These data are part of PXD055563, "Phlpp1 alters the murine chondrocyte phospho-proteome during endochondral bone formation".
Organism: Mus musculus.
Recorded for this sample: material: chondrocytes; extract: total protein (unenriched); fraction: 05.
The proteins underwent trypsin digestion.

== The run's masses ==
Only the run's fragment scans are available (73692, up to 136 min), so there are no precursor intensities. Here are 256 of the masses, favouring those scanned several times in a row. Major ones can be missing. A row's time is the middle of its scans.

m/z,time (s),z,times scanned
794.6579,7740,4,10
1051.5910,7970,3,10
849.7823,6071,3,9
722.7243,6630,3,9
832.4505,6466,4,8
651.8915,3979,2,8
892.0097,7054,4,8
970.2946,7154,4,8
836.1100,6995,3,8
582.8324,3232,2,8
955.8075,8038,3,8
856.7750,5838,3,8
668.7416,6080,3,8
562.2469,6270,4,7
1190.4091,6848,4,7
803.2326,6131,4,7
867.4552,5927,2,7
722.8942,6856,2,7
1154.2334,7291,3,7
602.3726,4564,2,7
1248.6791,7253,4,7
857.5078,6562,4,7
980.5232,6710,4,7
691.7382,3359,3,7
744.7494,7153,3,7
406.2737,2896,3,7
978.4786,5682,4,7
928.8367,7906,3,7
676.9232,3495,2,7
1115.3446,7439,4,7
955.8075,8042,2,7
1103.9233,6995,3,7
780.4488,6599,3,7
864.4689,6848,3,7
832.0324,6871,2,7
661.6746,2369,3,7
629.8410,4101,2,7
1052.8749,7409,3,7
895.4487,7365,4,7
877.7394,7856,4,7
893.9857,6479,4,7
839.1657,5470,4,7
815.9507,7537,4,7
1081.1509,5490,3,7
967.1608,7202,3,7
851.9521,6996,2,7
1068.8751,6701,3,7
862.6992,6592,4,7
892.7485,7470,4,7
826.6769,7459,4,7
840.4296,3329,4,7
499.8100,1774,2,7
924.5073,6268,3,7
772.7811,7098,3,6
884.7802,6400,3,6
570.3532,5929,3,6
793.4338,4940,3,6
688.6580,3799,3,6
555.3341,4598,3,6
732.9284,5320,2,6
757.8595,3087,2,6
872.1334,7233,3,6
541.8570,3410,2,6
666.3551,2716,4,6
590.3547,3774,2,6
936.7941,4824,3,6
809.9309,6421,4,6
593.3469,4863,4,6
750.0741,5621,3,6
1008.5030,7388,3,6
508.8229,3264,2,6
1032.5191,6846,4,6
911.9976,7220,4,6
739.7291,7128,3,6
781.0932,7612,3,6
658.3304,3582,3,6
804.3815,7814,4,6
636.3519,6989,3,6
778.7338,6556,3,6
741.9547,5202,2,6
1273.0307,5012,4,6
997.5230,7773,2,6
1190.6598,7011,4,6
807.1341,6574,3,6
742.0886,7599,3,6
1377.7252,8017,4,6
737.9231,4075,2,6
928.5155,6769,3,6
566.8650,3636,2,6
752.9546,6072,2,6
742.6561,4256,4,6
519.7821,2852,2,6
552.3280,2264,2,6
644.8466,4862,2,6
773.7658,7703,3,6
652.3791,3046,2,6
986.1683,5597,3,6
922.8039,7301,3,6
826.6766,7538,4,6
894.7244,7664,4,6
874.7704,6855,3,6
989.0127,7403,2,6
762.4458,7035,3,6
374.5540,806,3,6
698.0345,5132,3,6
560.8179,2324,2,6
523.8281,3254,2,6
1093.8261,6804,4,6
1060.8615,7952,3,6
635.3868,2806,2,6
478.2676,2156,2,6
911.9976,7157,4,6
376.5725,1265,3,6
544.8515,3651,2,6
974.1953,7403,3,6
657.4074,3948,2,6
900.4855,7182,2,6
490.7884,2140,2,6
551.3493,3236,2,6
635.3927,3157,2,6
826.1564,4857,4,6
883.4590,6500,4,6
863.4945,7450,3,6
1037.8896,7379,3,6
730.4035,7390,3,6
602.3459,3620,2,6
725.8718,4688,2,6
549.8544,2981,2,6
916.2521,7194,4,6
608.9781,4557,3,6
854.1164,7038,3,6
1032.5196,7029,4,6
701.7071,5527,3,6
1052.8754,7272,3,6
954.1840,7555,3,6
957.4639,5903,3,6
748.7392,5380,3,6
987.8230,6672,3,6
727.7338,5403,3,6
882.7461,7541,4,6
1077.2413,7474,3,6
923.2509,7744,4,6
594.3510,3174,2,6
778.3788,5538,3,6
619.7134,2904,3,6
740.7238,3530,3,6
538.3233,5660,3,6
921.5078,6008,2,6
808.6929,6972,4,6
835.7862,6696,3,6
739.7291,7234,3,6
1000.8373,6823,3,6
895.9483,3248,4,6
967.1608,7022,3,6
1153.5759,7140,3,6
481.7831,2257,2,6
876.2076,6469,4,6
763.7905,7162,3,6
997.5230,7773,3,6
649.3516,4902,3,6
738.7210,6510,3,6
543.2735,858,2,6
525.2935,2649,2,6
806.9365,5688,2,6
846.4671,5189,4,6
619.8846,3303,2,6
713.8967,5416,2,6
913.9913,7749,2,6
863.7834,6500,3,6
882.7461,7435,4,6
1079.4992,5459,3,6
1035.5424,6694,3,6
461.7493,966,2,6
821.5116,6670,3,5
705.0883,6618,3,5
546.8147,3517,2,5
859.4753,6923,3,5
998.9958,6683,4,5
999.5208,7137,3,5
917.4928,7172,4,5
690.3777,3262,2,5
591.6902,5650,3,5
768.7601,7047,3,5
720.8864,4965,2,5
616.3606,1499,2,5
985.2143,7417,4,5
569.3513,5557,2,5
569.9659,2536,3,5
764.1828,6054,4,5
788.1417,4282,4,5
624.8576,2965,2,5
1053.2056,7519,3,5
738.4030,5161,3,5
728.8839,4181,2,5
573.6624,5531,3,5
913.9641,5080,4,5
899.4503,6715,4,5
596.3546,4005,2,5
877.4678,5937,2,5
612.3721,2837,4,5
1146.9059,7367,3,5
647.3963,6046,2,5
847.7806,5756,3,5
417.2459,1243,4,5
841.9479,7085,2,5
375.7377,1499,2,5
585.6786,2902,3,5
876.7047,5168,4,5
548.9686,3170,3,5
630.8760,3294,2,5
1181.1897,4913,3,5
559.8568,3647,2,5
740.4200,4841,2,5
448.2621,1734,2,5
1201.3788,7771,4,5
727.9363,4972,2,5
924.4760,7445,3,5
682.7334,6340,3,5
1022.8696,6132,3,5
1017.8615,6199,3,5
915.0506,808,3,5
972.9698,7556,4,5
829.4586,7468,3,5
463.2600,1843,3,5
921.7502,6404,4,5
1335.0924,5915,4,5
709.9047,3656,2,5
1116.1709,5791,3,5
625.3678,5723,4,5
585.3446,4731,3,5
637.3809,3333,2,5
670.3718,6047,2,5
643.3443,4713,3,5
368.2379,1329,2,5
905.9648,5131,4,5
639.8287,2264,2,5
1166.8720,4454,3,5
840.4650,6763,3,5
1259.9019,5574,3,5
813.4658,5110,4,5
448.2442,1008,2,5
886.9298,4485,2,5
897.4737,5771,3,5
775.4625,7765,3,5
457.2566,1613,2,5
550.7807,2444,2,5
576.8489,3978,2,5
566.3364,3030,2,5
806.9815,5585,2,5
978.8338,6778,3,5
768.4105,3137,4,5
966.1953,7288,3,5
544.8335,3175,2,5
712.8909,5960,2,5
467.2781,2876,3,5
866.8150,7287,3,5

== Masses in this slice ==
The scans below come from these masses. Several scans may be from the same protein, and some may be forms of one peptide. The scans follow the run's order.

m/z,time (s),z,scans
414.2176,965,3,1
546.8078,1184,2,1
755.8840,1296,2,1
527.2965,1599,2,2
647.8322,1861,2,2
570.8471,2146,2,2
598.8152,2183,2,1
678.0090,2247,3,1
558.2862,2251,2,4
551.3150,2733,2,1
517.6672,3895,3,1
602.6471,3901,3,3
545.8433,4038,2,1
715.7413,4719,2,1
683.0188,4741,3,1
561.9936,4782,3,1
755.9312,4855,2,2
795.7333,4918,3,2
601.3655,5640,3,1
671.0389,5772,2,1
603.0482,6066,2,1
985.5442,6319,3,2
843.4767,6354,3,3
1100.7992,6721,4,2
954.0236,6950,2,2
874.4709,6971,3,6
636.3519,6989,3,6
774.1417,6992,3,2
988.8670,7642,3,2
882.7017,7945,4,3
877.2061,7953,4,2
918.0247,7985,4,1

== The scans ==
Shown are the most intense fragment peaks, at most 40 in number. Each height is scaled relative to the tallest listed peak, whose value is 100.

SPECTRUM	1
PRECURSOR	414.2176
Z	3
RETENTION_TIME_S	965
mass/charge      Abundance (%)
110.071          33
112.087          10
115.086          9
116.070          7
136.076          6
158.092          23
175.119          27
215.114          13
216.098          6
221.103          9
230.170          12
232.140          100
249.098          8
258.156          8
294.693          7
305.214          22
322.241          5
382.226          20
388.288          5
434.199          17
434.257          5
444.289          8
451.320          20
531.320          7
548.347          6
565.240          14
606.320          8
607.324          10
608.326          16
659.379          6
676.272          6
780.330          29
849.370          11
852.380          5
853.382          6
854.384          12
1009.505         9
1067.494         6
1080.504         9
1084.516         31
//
Ion assignments: 175.12 y1, 232.14 y2, 434.20 y4, 565.24 y5, 780.33 y7, 548.35 b2, 1009.51 b6, 158.09 y1-NH3, 215.11 y2-NH3, 676.27 y6-NH3, 531.32 b2-NH3, 659.38 b3-NH3, 216.10 SQ internal, 112.09 R-NH3 immonium, 305.21 cleaved tag
Proposed sequence: [+304.2071]-RSQMSDGR
Conf.: confident, 99%
Next best: -
Source protein: Disintegrin and metalloproteinase domain-containing protein 9 (Adam9, Q61072)

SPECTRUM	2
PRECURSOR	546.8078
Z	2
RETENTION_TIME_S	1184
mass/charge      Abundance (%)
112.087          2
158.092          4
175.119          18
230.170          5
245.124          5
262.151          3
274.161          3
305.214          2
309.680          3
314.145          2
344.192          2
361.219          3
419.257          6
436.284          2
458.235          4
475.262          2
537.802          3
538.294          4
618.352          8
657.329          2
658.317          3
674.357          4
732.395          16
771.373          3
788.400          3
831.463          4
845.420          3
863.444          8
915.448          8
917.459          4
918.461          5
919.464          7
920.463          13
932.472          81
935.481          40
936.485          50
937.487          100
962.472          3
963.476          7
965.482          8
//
Ion assignments: 175.12 y1, 262.15 y2, 361.22 y3, 475.26 y4, 674.36 y6, 419.26 b1, 618.35 b3, 732.40 b4, 831.46 b5, 158.09 y1-NH3, 245.12 y2-NH3, 344.19 y3-NH3, 458.24 y4-NH3, 657.33 y6-NH3, 537.80 precursor-H2O^2, 538.29 precursor-NH3^2, 112.09 R-NH3 immonium, 305.21 cleaved tag
Proposed sequence: [+304.2071]-NQANVSR
Conf.: confident, 99%
Next best: -
Source protein: Disintegrin and metalloproteinase domain-containing protein 9 (Adam9, Q61072)

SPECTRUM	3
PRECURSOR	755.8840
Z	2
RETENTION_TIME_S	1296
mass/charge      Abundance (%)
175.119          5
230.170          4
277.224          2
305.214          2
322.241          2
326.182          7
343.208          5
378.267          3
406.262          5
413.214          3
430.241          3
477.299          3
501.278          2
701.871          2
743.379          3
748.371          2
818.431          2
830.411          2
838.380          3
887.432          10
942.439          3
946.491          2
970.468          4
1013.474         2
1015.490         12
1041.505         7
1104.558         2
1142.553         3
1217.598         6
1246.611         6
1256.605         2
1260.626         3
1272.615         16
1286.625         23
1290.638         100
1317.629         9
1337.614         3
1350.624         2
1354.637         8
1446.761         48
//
Ion assignments: 175.12 y1, 343.21 y3, 430.24 y4, 501.28 y5, 743.38 y7, 830.41 y8, 887.43 y9, 406.26 b1, 477.30 b2, 326.18 y3-NH3, 413.21 y4-NH3, 970.47 y10-CH4SO, 1041.51 y11-CH4SO, 818.43 b6-CH4SO, 946.49 b7-CH4SO, 1104.56 b9-CH4SO, 378.27 a1, 305.21 cleaved tag
Proposed sequence: [+304.2071]-TAM[+15.9949]GSNQASPAR
Conf.: confident, 99%
Next best: -
Source protein: Protein Niban 1 (Niban1, Q3UW53)

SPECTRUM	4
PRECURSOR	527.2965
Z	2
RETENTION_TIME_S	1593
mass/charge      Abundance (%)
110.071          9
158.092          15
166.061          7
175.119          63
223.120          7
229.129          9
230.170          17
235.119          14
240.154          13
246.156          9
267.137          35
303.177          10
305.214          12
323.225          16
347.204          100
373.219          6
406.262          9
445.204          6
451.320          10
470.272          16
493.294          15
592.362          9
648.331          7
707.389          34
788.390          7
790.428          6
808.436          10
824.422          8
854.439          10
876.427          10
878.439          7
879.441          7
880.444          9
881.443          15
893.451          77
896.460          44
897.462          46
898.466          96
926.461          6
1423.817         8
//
Ion assignments: 175.12 y1, 246.16 y2, 347.20 y3, 648.33 y6, 406.26 b1, 493.29 b2, 592.36 b3, 707.39 b4, 808.44 b5, 158.09 y1-NH3, 229.13 y2-NH3, 445.20 y4-NH3, 790.43 b5-H2O, 305.21 cleaved tag
Proposed sequence: [+304.2071]-TSVDTAR
Conf.: confident, 99%
Next best: -
Source protein: Lon protease homolog 2, peroxisomal (Lonp2, Q9DBN5)

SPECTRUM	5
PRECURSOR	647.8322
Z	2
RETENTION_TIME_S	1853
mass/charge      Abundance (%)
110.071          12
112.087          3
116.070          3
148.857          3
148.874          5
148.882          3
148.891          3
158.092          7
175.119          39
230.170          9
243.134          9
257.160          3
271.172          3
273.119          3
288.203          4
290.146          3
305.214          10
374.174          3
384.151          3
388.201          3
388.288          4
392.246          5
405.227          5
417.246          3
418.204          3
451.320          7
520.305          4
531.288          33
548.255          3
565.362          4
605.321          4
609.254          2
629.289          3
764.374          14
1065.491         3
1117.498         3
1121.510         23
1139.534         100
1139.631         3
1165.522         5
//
Ion assignments: 175.12 y1, 288.20 y2, 417.25 y3, 531.29 y4, 392.25 b1, 520.31 b2, 764.37 b4, 158.09 y1-NH3, 629.29 y5-NH3, 112.09 R-NH3 immonium, 305.21 cleaved tag
Proposed sequence: [+304.2071]-SQEDNELR
Conf.: possible, 45%
Next best: [+304.2071]-SQENDELR, unlikely, 30%; something unlisted, unlikely, 25%
The peaks leave doubt about the order of one residue pair.

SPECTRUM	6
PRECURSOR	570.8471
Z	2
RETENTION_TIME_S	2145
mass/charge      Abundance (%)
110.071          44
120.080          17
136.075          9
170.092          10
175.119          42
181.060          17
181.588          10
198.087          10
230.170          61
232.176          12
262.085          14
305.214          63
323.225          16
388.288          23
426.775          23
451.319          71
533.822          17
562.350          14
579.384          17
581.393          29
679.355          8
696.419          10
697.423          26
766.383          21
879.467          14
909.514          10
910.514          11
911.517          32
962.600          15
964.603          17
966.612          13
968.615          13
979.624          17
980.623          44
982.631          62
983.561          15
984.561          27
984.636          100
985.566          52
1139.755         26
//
Ion assignments: none
Proposed sequence: none found

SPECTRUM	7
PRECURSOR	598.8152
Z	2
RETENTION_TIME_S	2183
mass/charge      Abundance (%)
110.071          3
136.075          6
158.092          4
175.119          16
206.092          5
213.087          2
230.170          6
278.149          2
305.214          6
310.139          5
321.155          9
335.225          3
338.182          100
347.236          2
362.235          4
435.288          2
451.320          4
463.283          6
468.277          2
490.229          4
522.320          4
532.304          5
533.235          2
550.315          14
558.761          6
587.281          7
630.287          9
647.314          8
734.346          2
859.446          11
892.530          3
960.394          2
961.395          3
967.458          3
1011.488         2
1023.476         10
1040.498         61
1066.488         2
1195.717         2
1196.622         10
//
Ion assignments: 175.12 y1, 338.18 y2, 647.31 y5, 734.35 y6, 362.24 b1, 463.28 b2, 550.32 b3, 859.45 b6, 158.09 y1-NH3, 321.16 y2-NH3, 533.24 y4-NH3, 630.29 y5-NH3, 532.30 b3-H2O, 435.29 a2, 522.32 a3, 1196.62 precursor, 213.09 PD internal, 310.14 PPD internal, 136.08 Y immonium, 305.21 cleaved tag
Proposed sequence: [+304.2071]-GTSPPDYR
Conf.: confident, 99%
Next best: -
Source protein: TBC1 domain family member 9B (Tbc1d9b, Q5SVR0)

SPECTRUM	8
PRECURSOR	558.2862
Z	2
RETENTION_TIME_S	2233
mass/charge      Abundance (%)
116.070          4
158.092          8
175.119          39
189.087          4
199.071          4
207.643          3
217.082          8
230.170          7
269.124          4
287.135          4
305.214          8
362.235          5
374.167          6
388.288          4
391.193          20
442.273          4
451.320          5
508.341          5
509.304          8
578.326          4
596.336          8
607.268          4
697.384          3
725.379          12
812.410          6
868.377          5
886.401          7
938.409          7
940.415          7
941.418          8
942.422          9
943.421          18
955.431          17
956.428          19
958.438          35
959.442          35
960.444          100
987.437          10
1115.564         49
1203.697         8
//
Ion assignments: 175.12 y1, 391.19 y3, 607.27 y5, 362.24 b1, 509.30 b2, 596.34 b3, 725.38 b4, 812.41 b5, 158.09 y1-NH3, 287.14 y2-NH3, 374.17 y3-NH3, 578.33 b3-H2O, 697.38 a4, 1115.56 precursor, 305.21 cleaved tag
Proposed sequence: [+304.2071]-GFSESER
Conf.: confident, 99%
Next best: -
Source protein: eIF5-mimic protein 2 (Bzw1, Q9CQC6)

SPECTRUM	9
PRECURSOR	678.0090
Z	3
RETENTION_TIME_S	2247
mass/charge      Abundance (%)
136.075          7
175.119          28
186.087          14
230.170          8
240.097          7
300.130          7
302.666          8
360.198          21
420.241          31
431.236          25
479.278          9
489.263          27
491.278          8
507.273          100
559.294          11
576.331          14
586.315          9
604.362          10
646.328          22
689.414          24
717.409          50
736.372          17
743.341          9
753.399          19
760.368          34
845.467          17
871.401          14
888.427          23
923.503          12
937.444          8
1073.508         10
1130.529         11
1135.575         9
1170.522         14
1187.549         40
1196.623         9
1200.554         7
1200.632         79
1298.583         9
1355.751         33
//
Ion assignments: 175.12 y1, 360.20 y3, 431.24 y4, 559.29 y5, 646.33 y6, 760.37 y7, 888.43 y8, 1073.51 y10, 1130.53 y11, 1187.55 y12, 420.24 b1, 507.27 b2, 717.41 b4, 845.47 b5, 743.34 y7-NH3, 871.40 y8-NH3, 1170.52 y12-NH3, 1298.58 y13-NH3, 489.26 b2-H2O, 586.32 b3-H2O, 479.28 a2, 576.33 a3, 689.41 a4, 186.09 QG internal, 300.13 QGGG internal
Proposed sequence: [+304.2071]-DSPLQGGGQQNSQAGQR
Conf.: confident, 99%
Next best: -
Source protein: Mitogen-activated protein kinase kinase kinase kinase 4 (Map4k4, P97820)

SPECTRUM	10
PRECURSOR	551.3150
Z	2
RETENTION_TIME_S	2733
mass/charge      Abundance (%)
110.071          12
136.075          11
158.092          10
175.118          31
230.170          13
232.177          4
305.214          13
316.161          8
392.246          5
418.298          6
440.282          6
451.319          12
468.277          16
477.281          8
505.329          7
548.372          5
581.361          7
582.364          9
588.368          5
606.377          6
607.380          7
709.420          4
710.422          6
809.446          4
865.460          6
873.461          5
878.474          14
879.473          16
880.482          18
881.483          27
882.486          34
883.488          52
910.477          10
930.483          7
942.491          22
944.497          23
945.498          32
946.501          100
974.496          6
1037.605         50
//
Ion assignments: 175.12 y1, 392.25 b1, 505.33 b2, 606.38 b3, 158.09 y1-NH3, 316.16 y3-NH3, 588.37 b3-H2O, 136.08 Y immonium, 305.21 cleaved tag
Proposed sequence: [+304.2071]-SLTYGTR
Conf.: probable, 90%
Next best: -
Source protein: X-ray repair cross-complementing protein 6 (Xrcc6, P23475)

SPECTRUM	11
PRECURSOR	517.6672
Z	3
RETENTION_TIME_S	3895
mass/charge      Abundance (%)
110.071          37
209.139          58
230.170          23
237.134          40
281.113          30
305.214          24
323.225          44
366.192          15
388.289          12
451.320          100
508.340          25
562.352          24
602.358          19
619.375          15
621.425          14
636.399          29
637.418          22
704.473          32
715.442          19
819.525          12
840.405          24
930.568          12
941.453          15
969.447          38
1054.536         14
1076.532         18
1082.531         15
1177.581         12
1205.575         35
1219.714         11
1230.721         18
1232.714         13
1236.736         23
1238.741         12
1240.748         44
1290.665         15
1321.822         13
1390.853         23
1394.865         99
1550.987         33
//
Ion assignments: 451.32 y1, 508.34 y2, 621.43 y3, 819.53 y5, 930.57 b6, 602.36 b3-NH3, 715.44 b4-NH3, 1550.99 precursor, 305.21 cleaved tag
Proposed sequence: [+304.2071]-RTGIPTLGK[+304.2071]
Conf.: confident, 99%
Next best: -
Source protein: Bifunctional methylenetetrahydrofolate dehydrogenase/cyclohydrolase, mitochondrial (Mthfd2, P18155)

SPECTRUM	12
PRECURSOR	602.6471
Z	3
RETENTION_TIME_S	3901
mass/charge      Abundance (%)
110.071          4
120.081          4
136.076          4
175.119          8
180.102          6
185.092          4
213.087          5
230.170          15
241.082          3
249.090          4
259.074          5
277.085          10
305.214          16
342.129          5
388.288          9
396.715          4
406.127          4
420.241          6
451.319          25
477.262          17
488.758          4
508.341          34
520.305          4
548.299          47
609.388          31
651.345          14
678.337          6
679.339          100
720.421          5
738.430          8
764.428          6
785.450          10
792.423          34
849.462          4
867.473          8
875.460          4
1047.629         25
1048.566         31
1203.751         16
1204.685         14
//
Ion assignments: 451.32 y1, 508.34 y2, 609.39 y3, 738.43 y4, 867.47 y5, 477.26 b2, 548.30 b3, 679.34 b4, 792.42 b5, 720.42 y4-H2O, 849.46 y5-H2O, 875.46 b6-CH4SO, 520.31 a3, 651.35 a4, 764.43 a5, 249.09 M[+15.9949]E-CO internal, 259.07 M[+15.9949]E-H2O internal, 277.09 M[+15.9949]E internal, 406.13 M[+15.9949]EE internal, 305.21 cleaved tag
Proposed sequence: [+304.2071]-GDAMIM[+15.9949]EETGK[+304.2071]
Conf.: confident, 99%
Next best: -
Source protein: Proliferation-associated protein 2G4 (Pa2g4, P50580)

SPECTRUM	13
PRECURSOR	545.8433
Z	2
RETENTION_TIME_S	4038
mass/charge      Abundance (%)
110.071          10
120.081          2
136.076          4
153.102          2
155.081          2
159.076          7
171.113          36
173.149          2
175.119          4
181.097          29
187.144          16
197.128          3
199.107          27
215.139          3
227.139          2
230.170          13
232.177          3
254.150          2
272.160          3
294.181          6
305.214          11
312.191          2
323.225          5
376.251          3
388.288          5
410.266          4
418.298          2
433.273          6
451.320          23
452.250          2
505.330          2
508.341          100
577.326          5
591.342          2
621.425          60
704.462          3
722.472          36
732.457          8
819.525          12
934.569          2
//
Compared with scan 11, this peptide measures about 460.31 Da lighter. Shared peaks include that scan's y1, y2, y3 and y5.
Ion assignments: 451.32 y1, 508.34 y2, 621.43 y3, 722.47 y4, 819.53 y5, 410.27 y5^2, 159.08 b2, 272.16 b3, 704.46 y4-H2O, 254.15 b3-H2O, 452.25 b5-H2O, 171.11 GI internal, 181.10 PT-H2O internal, 187.14 TL-CO internal, 197.13 TL-H2O internal, 199.11 PT internal, 215.14 TL internal, 294.18 IPT-H2O internal, 312.19 IPT internal, 305.21 cleaved tag
Proposed sequence: TGIPTLGK[+304.2071]
Conf.: confident, 99%
Next best: -
Source protein: Bifunctional methylenetetrahydrofolate dehydrogenase/cyclohydrolase, mitochondrial (Mthfd2, P18155)

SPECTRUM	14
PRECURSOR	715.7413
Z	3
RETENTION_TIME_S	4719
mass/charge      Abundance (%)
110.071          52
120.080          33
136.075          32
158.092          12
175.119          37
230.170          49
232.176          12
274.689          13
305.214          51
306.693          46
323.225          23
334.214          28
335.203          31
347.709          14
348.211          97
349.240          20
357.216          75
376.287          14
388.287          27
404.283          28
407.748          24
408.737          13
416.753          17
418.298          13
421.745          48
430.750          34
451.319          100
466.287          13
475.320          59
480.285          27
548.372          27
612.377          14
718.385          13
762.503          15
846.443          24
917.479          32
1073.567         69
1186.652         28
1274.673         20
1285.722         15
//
Ion assignments: 175.12 y1, 718.39 y7, 846.44 y8, 917.48 y9, 1073.57 y11, 1186.65 y12, 1285.72 y13, 404.28 b1, 475.32 b2, 612.38 b3, 306.69 b3^2, 357.22 b4^2, 430.75 b5^2, 480.29 b6^2, 158.09 y1-NH3, 348.21 b4-H2O^2, 421.75 b5-H2O^2, 376.29 a1, 110.07 H immonium, 120.08 F immonium, 305.21 cleaved tag
Proposed sequence: [+304.2071]-VAHTFVIGVAQGTQVTGR
Conf.: confident, 99%
Next best: -
Source protein: Proliferation-associated protein 2G4 (Pa2g4, P50580)

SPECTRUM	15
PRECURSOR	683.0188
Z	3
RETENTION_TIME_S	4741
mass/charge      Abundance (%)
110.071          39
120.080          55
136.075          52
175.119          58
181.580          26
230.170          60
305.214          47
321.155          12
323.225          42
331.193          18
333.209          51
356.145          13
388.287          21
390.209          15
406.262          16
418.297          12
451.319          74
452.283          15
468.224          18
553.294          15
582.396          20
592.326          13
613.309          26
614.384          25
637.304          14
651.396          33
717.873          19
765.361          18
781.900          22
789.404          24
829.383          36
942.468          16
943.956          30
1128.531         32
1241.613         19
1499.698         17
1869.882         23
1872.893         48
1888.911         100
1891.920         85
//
Ion assignments: 175.12 y1, 613.31 y4, 829.38 y6, 942.47 y7, 1128.53 y9, 1241.61 y10, 1499.70 y12, 553.29 b7^2, 717.87 b10^2, 781.90 b11^2, 321.16 y2-NH3, 468.22 y3-NH3, 789.40 b4-NH3, 120.08 F immonium, 136.08 Y immonium, 305.21 cleaved tag
Proposed sequence: [+304.2071]-SREELGELSEQFYR
Conf.: confident, 99%
Next best: -
Source protein: Lon protease homolog 2, peroxisomal (Lonp2, Q9DBN5)

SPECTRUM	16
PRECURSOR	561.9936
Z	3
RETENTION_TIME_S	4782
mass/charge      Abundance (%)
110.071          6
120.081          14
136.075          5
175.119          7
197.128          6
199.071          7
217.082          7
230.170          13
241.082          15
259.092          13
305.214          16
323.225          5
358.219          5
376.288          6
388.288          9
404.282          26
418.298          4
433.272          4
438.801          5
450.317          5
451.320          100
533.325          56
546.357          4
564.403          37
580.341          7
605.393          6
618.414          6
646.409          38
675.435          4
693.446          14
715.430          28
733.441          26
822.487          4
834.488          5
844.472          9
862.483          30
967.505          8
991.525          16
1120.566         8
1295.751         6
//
Ion assignments: 451.32 y1, 564.40 y2, 693.45 y3, 822.49 y4, 404.28 b1, 533.33 b2, 646.41 b3, 733.44 b4, 862.48 b5, 991.53 b6, 1120.57 b7, 675.44 y3-H2O, 715.43 b4-H2O, 844.47 b5-H2O, 376.29 a1, 618.41 a3, 834.49 a5, 199.07 SE-H2O internal, 217.08 SE internal, 241.08 EE-H2O internal, 259.09 EE internal, 305.21 cleaved tag
Proposed sequence: [+304.2071]-VELSEEELK[+304.2071]
Conf.: confident, 99%
Next best: -
Source protein: X-ray repair cross-complementing protein 6 (Xrcc6, P23475)

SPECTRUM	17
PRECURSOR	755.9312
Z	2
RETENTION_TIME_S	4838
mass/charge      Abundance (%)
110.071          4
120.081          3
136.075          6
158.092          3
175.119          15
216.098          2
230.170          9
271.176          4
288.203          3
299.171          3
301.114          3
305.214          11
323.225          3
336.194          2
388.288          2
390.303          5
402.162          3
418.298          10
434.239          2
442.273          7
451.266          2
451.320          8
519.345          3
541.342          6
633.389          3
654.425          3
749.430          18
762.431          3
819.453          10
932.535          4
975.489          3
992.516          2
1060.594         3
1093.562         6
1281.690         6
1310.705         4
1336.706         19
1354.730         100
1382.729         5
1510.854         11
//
Ion assignments: 175.12 y1, 288.20 y2, 451.27 y3, 749.43 y6, 992.52 y8, 1093.56 y9, 418.30 b1, 519.35 b2, 633.39 b3, 762.43 b4, 819.45 b5, 932.54 b6, 1060.59 b7, 158.09 y1-NH3, 271.18 y2-NH3, 434.24 y3-NH3, 975.49 y8-NH3, 390.30 a1, 1510.85 precursor, 299.17 GIQ internal, 301.11 NEG internal, 402.16 TNEG internal, 136.08 Y immonium, 305.21 cleaved tag
Proposed sequence: [+304.2071]-LTNEGIQYLR
Conf.: confident, 99%
Next best: -
Source protein: Small ribosomal subunit protein eS10 (Rps10, P63325)

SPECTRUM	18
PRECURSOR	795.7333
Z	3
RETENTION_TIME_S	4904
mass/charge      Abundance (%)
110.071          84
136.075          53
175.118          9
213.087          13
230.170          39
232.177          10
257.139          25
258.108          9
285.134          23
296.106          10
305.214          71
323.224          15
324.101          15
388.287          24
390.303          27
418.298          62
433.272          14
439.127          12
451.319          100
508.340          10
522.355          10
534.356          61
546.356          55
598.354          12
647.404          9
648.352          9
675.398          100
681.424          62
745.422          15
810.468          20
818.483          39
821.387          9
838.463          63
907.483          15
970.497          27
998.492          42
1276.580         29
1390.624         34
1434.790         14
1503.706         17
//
Ion assignments: 451.32 y1, 598.35 y2, 745.42 y3, 418.30 b1, 546.36 b2, 675.40 b3, 838.46 b4, 998.49 b5, 1276.58 b7, 1390.62 b8, 1503.71 b9, 534.36 y2-CH4SO, 681.42 y3-CH4SO, 818.48 y4-CH4SO, 390.30 a1, 647.40 a3, 810.47 a4, 970.50 a5, 257.14 HF-CO internal, 258.11 QE internal, 285.13 HF internal, 296.11 YC[+57.0215]-CO internal, 324.10 YC[+57.0215] internal, 439.13 C[+57.0215]YD internal, 110.07 H immonium, 136.08 Y immonium, 305.21 cleaved tag
Proposed sequence: [+304.2071]-IQEYC[+57.0215]YDNIHFM[+15.9949]K[+304.2071]
Conf.: confident, 99%
Next best: -
Source protein: eIF5-mimic protein 2 (Bzw1, Q9CQC6)

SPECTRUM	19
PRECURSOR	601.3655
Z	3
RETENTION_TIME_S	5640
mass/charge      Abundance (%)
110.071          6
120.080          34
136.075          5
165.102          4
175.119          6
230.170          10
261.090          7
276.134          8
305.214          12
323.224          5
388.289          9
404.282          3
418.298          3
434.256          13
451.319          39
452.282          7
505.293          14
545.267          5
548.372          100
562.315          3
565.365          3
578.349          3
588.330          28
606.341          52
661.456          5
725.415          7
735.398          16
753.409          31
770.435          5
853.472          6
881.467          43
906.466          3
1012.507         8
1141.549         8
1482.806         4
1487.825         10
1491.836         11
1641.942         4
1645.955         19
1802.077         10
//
Ion assignments: 175.12 y1, 545.27 y5, 452.28 b1, 565.37 b2, 1802.08 precursor, 120.08 F immonium, 305.21 cleaved tag
Proposed sequence: [+304.2071]-FIFLK[+304.2071]PGSER
Conf.: likely, 80%
Next best: something unlisted, unlikely, 20%
Source protein: GRIP and coiled-coil domain-containing protein 2 (Gcc2, Q8CHG3), if the peptide is right
Probably mixed in: [+304.2071]-EATFQMELPK[+304.2071], 3+, precursor 601.34. Ions: 451.32 y1, 505.29 b2, 548.37 y2, 606.34 b3, 661.46 y3, 753.41 b4, 881.47 b5, 1012.51 b6, 1141.55 b7

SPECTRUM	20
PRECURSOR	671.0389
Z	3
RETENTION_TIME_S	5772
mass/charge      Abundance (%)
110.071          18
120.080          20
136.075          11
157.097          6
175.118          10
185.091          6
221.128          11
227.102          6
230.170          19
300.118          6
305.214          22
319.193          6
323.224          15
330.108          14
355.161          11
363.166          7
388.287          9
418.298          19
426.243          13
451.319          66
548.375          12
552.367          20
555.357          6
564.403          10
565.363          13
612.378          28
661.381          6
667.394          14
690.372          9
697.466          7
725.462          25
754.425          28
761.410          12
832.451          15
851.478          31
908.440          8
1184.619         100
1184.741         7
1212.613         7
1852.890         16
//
Ion assignments: 451.32 y1, 552.37 y2, 667.39 y3, 754.43 y4, 851.48 y5, 426.24 y5^2, 363.17 b3, 221.13 a2, 300.12 PSD internal, 120.08 F immonium, 305.21 cleaved tag
Proposed sequence: TFNVNTGSLLLPSDTK[+304.2071]
Conf.: probable, 90%
Next best: -
Source protein: X-ray repair cross-complementing protein 6 (Xrcc6, P23475)

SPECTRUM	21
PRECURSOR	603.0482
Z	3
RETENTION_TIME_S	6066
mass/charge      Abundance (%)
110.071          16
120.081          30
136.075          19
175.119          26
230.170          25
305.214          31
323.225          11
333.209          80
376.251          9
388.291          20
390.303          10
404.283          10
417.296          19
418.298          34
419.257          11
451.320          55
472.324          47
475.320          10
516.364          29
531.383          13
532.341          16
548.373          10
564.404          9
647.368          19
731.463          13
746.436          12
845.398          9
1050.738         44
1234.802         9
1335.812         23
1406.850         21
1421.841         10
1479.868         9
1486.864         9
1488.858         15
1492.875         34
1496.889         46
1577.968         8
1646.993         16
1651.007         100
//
Ion assignments: 175.12 y1, 472.32 y4, 1335.81 b6, 1406.85 b7, 305.21 cleaved tag
Proposed sequence: [+304.2071]-K[+304.2071]QELLDALIR
Conf.: likely, 70%
Next best: something unlisted, unlikely, 30%
Source protein: X-ray repair cross-complementing protein 6 (Xrcc6, P23475), if the peptide is right

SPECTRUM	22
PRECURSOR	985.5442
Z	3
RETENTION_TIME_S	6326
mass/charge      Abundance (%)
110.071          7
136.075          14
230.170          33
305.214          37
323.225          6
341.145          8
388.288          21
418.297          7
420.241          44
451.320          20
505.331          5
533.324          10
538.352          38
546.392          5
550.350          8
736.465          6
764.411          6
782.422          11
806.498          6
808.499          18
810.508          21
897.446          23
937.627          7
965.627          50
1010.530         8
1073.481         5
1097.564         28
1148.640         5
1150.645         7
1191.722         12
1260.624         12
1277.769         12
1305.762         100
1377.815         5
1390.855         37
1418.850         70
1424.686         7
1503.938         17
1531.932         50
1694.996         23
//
Ion assignments: 451.32 y1, 538.35 y2, 782.42 y4, 897.45 y5, 1010.53 y6, 1097.56 y7, 1260.62 y8, 420.24 b1, 533.32 b2, 965.63 b3, 1191.72 b5, 1305.76 b6, 1418.85 b7, 1531.93 b8, 1695.00 b9, 764.41 y4-H2O, 505.33 a2, 937.63 a3, 1277.77 a6, 1390.86 a7, 1503.94 a8, 341.15 PEN internal, 546.39 LK[+304.2071] internal, 136.08 Y immonium, 305.21 cleaved tag
Proposed sequence: [+304.2071]-DLK[+304.2071]PENLLYYSLDEDSK[+304.2071]
Conf.: confident, 99%
Next best: -
Source protein: Calcium/calmodulin-dependent protein kinase type 1 (Camk1, Q91YS8)

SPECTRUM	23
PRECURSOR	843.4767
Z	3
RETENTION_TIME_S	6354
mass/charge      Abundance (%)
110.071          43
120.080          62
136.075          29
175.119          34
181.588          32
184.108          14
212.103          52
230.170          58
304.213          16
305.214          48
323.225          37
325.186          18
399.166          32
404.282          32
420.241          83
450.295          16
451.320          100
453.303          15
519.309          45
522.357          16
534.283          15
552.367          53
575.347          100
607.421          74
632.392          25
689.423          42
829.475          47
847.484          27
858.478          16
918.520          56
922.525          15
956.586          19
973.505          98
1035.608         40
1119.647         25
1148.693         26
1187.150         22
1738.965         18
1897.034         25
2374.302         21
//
Ion assignments: 175.12 y1, 607.42 y2, 304.21 y2^2, 922.53 y5, 1035.61 y6, 1148.69 y7, 1738.97 y13, 1897.03 y15, 420.24 b1, 519.31 b2, 632.39 b3, 847.48 b6, 918.52 b7, 829.48 b6-H2O, 120.08 F immonium, 305.21 cleaved tag
Proposed sequence: [+304.2071]-DVLGTGAFSEVILAEDK[+304.2071]R
Conf.: confident, 99%
Next best: -
Source protein: Calcium/calmodulin-dependent protein kinase type 1 (Camk1, Q91YS8)

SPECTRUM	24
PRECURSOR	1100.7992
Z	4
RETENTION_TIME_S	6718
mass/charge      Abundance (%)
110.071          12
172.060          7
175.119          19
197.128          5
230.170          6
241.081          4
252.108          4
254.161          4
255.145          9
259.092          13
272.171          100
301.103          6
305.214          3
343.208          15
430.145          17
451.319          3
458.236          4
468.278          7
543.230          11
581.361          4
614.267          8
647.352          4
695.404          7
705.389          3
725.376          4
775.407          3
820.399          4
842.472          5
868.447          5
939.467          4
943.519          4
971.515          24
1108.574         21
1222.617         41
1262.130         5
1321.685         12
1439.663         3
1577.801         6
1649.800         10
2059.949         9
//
Ion assignments: 175.12 y1, 272.17 y2, 1262.13 y21^2, 468.28 b1, 581.36 b2, 695.40 b3, 842.47 b4, 971.52 b5, 1108.57 b6, 1222.62 b7, 1321.69 b8, 725.38 b10^2, 1577.80 b11, 939.47 b13^2, 254.16 y2-H2O, 255.15 y2-NH3, 943.52 a5, 197.13 PV internal, 241.08 EE-H2O internal, 252.11 HN internal, 259.09 EE internal, 110.07 H immonium, 305.21 cleaved tag
Proposed sequence: [+304.2071]-YINFEHNVAGQWNPVFMQPLPEEEIVIRDDQDPR
Conf.: probable, 90%
Next best: -
Source protein: Nuclear pore complex protein Nup160 (Nup160, Q9Z0W3)

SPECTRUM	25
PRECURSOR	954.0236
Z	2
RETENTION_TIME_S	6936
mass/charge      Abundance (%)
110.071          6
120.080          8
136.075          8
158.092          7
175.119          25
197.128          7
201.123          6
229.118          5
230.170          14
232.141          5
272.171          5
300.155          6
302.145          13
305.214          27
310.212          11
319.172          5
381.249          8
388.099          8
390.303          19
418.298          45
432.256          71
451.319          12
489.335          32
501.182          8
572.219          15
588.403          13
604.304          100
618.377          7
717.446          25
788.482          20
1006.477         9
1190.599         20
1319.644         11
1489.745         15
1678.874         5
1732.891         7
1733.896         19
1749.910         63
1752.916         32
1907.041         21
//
Ion assignments: 175.12 y1, 232.14 y2, 319.17 y3, 432.26 y4, 604.30 y6, 1006.48 y10, 1190.60 y12, 1319.64 y13, 1489.75 y15, 418.30 b1, 489.34 b2, 588.40 b3, 717.45 b4, 788.48 b5, 158.09 y1-NH3, 302.15 y3-NH3, 390.30 a1, 1907.04 precursor, 201.12 LS internal, 229.12 VE internal, 300.16 AVE internal, 305.21 cleaved tag
Proposed sequence: [+304.2071]-LAVEALSSLDGDLSGR
Conf.: confident, 99%
Next best: -
Source protein: Creatine kinase B-type (Ckb, Q04447)

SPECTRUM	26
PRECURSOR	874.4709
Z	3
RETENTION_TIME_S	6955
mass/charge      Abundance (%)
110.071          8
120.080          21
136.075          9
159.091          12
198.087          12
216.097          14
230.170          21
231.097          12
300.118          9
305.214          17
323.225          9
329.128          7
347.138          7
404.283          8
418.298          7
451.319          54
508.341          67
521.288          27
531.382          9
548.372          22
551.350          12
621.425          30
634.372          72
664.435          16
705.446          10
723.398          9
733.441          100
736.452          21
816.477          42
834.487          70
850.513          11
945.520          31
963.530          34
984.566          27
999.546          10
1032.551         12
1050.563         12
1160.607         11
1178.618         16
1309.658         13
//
Ion assignments: 451.32 y1, 508.34 y2, 621.43 y3, 736.45 y4, 984.57 y6, 521.29 b2, 634.37 b3, 733.44 b4, 834.49 b5, 963.53 b6, 1050.56 b7, 1178.62 b8, 1309.66 b9, 816.48 b5-H2O, 945.52 b6-H2O, 1032.55 b7-H2O, 1160.61 b8-H2O, 705.45 a4, 198.09 SQ-H2O internal, 216.10 SQ internal, 231.10 TE internal, 329.13 SQM-H2O internal, 347.14 SQM internal, 120.08 F immonium, 305.21 cleaved tag
Proposed sequence: [+304.2071]-SELVTESQMQSIFTDIGK[+304.2071]
Conf.: confident, 99%
Next best: -
Source protein: Nuclear pore complex protein Nup160 (Nup160, Q9Z0W3)

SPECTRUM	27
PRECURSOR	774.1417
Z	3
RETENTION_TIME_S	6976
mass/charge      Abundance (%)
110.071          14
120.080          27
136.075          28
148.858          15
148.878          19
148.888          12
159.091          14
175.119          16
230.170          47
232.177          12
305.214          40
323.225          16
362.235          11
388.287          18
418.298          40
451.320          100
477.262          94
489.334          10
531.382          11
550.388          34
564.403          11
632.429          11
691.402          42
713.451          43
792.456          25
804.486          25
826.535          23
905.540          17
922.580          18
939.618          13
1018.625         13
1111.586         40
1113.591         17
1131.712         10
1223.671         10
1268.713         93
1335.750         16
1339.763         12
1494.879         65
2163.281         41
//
Ion assignments: 451.32 y1, 550.39 y2, 713.45 y3, 826.54 y4, 939.62 y5, 922.58 y10^2, 362.24 b1, 477.26 b2, 1268.71 b6, 691.40 b7^2, 1494.88 b8, 804.49 b9^2, 792.46 DPFK[+304.2071] internal, 905.54 PFK[+304.2071]DI internal, 1018.63 PFK[+304.2071]DII internal, 120.08 F immonium, 136.08 Y immonium, 305.21 cleaved tag
Proposed sequence: [+304.2071]-GDPFK[+304.2071]DIILYVK[+304.2071]
Conf.: confident, 99%
Next best: -
Source protein: eIF5-mimic protein 2 (Bzw1, Q9CQC6)

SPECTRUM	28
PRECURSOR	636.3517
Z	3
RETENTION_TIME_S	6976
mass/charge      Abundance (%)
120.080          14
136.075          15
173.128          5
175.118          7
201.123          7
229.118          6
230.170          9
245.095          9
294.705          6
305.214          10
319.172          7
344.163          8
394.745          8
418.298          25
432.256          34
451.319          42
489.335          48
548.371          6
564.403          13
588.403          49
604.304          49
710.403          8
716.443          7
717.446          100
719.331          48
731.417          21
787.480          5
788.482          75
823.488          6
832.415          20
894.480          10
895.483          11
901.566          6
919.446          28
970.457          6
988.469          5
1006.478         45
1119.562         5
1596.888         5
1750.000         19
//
The same neutral mass as scan 25, in a different charge state. Shared peaks include that scan's b3, b4, b5, y1, y3, y4, y6 and y10.
Ion assignments: 175.12 y1, 319.17 y3, 432.26 y4, 604.30 y6, 719.33 y7, 832.42 y8, 919.45 y9, 1006.48 y10, 1119.56 y11, 418.30 b1, 489.34 b2, 588.40 b3, 717.45 b4, 788.48 b5, 901.57 b6, 988.47 y10-H2O, 173.13 LS-CO internal, 201.12 LS internal, 229.12 VE internal, 305.21 cleaved tag
Proposed sequence: [+304.2071]-LAVEALSSLDGDLSGR
Conf.: confident, 99%
Next best: -
Source protein: Creatine kinase B-type (Ckb, Q04447)

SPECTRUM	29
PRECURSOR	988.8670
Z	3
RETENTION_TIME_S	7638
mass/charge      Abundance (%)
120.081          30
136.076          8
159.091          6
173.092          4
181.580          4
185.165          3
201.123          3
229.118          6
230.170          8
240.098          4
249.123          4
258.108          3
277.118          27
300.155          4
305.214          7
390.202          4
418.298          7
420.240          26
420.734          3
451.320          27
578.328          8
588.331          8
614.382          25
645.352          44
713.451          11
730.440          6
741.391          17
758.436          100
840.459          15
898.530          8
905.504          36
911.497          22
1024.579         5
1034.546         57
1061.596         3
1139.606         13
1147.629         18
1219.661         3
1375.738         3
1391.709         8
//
Ion assignments: 451.32 y1, 614.38 y2, 713.45 y3, 898.53 y5, 1061.60 y6, 1219.66 y8, 1391.71 y10, 420.24 b1, 588.33 b3, 645.35 b4, 758.44 b5, 905.50 b6, 1034.55 b7, 1147.63 b8, 1375.74 b10, 730.44 a5, 201.12 VE-CO internal, 229.12 VE internal, 249.12 FE-CO internal, 277.12 FE internal, 390.20 IFE internal, 120.08 F immonium, 136.08 Y immonium, 305.21 cleaved tag
Proposed sequence: [+304.2071]-DPAGIFELVEVVGN[+0.9840]GTYGQVYK[+304.2071]
Conf.: probable, 95%
Next best: -
Source protein: Mitogen-activated protein kinase kinase kinase kinase 4 (Map4k4, P97820) (or a close relative)

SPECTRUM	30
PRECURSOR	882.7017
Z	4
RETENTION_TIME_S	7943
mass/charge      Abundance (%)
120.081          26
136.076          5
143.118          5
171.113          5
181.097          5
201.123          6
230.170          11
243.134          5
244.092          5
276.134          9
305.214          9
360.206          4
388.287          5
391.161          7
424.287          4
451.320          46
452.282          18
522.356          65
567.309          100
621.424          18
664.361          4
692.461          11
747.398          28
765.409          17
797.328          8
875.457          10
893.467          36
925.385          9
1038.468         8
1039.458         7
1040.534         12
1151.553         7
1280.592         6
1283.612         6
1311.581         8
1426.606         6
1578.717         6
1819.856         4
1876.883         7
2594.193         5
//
Ion assignments: 451.32 y1, 522.36 y2, 621.42 y3, 692.46 y4, 452.28 b1, 567.31 b2, 664.36 b3, 765.41 b4, 893.47 b5, 1040.53 b6, 1578.72 b10, 1819.86 b12, 1876.88 b13, 2594.19 b20, 747.40 b4-H2O, 875.46 b5-H2O, 424.29 a1, 143.12 GL-CO internal, 171.11 GL internal, 243.13 LE internal, 276.13 QF internal, 120.08 F immonium, 305.21 cleaved tag
Proposed sequence: [+304.2071]-FDPTQFQDC[+57.0215]IIQGLTETGTDLEAVAK[+304.2071] + a sodium ion in place of a proton (+21.982 Da) (site open)
Conf.: probable, 90%
Next best: -
Source protein: eIF5-mimic protein 2 (Bzw1, Q9CQC6)

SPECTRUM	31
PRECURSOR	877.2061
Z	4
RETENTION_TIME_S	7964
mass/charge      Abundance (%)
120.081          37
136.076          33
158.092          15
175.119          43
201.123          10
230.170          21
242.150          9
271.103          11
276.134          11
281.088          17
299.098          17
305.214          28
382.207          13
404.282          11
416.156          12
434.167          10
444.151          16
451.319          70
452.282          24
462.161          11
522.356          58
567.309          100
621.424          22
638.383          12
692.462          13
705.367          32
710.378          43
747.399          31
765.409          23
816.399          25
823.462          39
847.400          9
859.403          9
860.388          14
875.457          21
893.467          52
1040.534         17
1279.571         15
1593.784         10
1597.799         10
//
Relative to scan 30, this peptide measures about 21.98 Da lighter. The peaks in common include that scan's b2, b4, b5, b6, y1, y2, y3 and y4.
Ion assignments: 451.32 y1, 522.36 y2, 621.42 y3, 692.46 y4, 452.28 b1, 567.31 b2, 765.41 b4, 893.47 b5, 1040.53 b6, 747.40 b4-H2O, 875.46 b5-H2O, 242.15 IQ internal, 276.13 QF internal, 120.08 F immonium, 305.21 cleaved tag
Proposed sequence: [+304.2071]-FDPTQFQDC[+57.0215]IIQGLTETGTDLEAVAK[+304.2071]
Conf.: probable, 90%
Next best: -
Source protein: eIF5-mimic protein 2 (Bzw1, Q9CQC6)

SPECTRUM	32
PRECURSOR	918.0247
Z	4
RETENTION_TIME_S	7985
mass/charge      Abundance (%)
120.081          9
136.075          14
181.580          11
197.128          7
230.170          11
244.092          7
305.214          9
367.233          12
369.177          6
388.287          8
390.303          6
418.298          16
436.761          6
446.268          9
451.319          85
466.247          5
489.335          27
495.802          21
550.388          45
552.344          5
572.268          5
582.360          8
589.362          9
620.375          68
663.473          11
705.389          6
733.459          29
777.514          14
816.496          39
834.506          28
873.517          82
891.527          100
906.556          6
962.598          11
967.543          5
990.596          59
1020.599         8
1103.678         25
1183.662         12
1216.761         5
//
Ion assignments: 451.32 y1, 550.39 y2, 663.47 y3, 777.51 y4, 906.56 y5, 1020.60 y6, 1183.66 y7, 418.30 b1, 489.34 b2, 620.38 b3, 733.46 b4, 834.51 b5, 891.53 b6, 990.60 b7, 1103.68 b8, 1216.76 b9, 816.50 b5-H2O, 873.52 b6-H2O, 390.30 a1, 962.60 a7, 244.09 NE internal, 136.08 Y immonium, 305.21 cleaved tag
Proposed sequence: [+304.2071]-LAMLTGVLLAN[+0.9840]GTLNASILNSLYNENLVK[+304.2071]
Conf.: likely, 65%
Next best: [+304.2071]-LAMLTGVLLANGTLN[+0.9840]ASILNSLYNENLVK[+304.2071], unlikely, 10%; [+304.2071]-LAMLTGVLLANGTLNASILN[+0.9840]SLYNENLVK[+304.2071], unlikely, 10%
Source protein: eIF5-mimic protein 2 (Bzw1, Q9CQC6)

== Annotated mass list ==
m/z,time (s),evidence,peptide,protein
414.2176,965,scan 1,[+304.2071]-RSQMSDGR,Adam9
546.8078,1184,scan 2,[+304.2071]-NQANVSR,Adam9
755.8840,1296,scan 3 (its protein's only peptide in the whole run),[+304.2071]-TAM[+15.9949]GSNQASPAR,Niban1 (rests on one peptide)
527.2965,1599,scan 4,[+304.2071]-TSVDTAR,Lonp2
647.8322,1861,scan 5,[+304.2071]-SQEDNELR (only a guess),-
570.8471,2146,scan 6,unassigned,-
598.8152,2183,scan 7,[+304.2071]-GTSPPDYR,Tbc1d9b
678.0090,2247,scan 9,[+304.2071]-DSPLQGGGQQNSQAGQR,Map4k4
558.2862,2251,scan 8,[+304.2071]-GFSESER,Bzw1
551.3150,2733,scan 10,[+304.2071]-SLTYGTR,Xrcc6
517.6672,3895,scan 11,[+304.2071]-RTGIPTLGK[+304.2071],Mthfd2
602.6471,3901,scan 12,[+304.2071]-GDAMIM[+15.9949]EETGK[+304.2071],Pa2g4
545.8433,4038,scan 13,TGIPTLGK[+304.2071],Mthfd2
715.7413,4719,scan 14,[+304.2071]-VAHTFVIGVAQGTQVTGR,Pa2g4
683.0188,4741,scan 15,[+304.2071]-SREELGELSEQFYR,Lonp2
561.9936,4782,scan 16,[+304.2071]-VELSEEELK[+304.2071],Xrcc6
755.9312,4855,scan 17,[+304.2071]-LTNEGIQYLR,Rps10
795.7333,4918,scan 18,[+304.2071]-IQEYC[+57.0215]YDNIHFM[+15.9949]K[+304.2071],Bzw1
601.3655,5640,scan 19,[+304.2071]-FIFLK[+304.2071]PGSER (uncertain),"Gcc2, if the peptide is right"
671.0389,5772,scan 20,TFNVNTGSLLLPSDTK[+304.2071],Xrcc6
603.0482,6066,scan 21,[+304.2071]-K[+304.2071]QELLDALIR (uncertain),"Xrcc6, if the peptide is right"
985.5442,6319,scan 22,[+304.2071]-DLK[+304.2071]PENLLYYSLDEDSK[+304.2071],Camk1
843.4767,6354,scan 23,[+304.2071]-DVLGTGAFSEVILAEDK[+304.2071]R,Camk1
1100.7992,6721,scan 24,[+304.2071]-YINFEHNVAGQWNPVFMQPLPEEEIVIRDDQDPR,Nup160
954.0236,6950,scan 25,[+304.2071]-LAVEALSSLDGDLSGR,Ckb
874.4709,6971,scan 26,[+304.2071]-SELVTESQMQSIFTDIGK[+304.2071],Nup160
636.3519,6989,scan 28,[+304.2071]-LAVEALSSLDGDLSGR,Ckb
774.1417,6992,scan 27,[+304.2071]-GDPFK[+304.2071]DIILYVK[+304.2071],Bzw1
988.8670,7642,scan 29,[+304.2071]-DPAGIFELVEVVGN[+0.9840]GTYGQVYK[+304.2071],Map4k4 (or a close relative)
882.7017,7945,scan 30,[+304.2071]-FDPTQFQDC[+57.0215]IIQGLTETGTDLEAVAK[+304.2071] with a sodium ion in place of a proton (+21.982 Da); the site is not settled,Bzw1
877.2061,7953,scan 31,[+304.2071]-FDPTQFQDC[+57.0215]IIQGLTETGTDLEAVAK[+304.2071],Bzw1
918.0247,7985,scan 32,[+304.2071]-LAMLTGVLLAN[+0.9840]GTLNASILNSLYNENLVK[+304.2071] (uncertain),Bzw1

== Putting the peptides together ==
- Scans 1 and 2: 2 peptides of Disintegrin and metalloproteinase domain-containing protein 9 (Adam9, Q61072). These scans cover residues 731-745 of its 845 residues.
- Scans 4 and 15: 2 peptides of Lon protease homolog 2, peroxisomal (Lonp2, Q9DBN5). These scans cover residues 31-37 and 139-152 of its 852 residues.
- Scans 8, 18, 27, 30, 31 and 32: 5 peptides of eIF5-mimic protein 2 (Bzw1, Q9CQC6). These scans cover residues 27-52, 141-147, 150-178, 268-279 and 345-357 of its 419 residues.
- Scans 9 and 29: 2 peptides of Mitogen-activated protein kinase kinase kinase kinase 4 (Map4k4, P97820). These scans cover residues 20-41 and 628-644 of its 1233 residues. 1 of the peptides could also come from a close relative.
- Scans 10, 16 and 20: 3 peptides of X-ray repair cross-complementing protein 6 (Xrcc6, P23475). These scans cover residues 300-315, 317-323 and 555-563 of its 608 residues. Scan 21 may belong here too.
- Scans 11 and 13: 2 peptides of Bifunctional methylenetetrahydrofolate dehydrogenase/cyclohydrolase, mitochondrial (Mthfd2, P18155). These scans cover residues 186-194 of its 350 residues.
- Scans 12 and 14: 2 peptides of Proliferation-associated protein 2G4 (Pa2g4, P50580). These scans cover residues 52-62 and 121-138 of its 394 residues.
- Scans 22 and 23: 2 peptides of Calcium/calmodulin-dependent protein kinase type 1 (Camk1, Q91YS8). These scans cover residues 24-41 and 141-157 of its 374 residues.
- Scans 24 and 26: 2 peptides of Nuclear pore complex protein Nup160 (Nup160, Q9Z0W3). These scans cover residues 141-158 and 387-420 of its 1402 residues.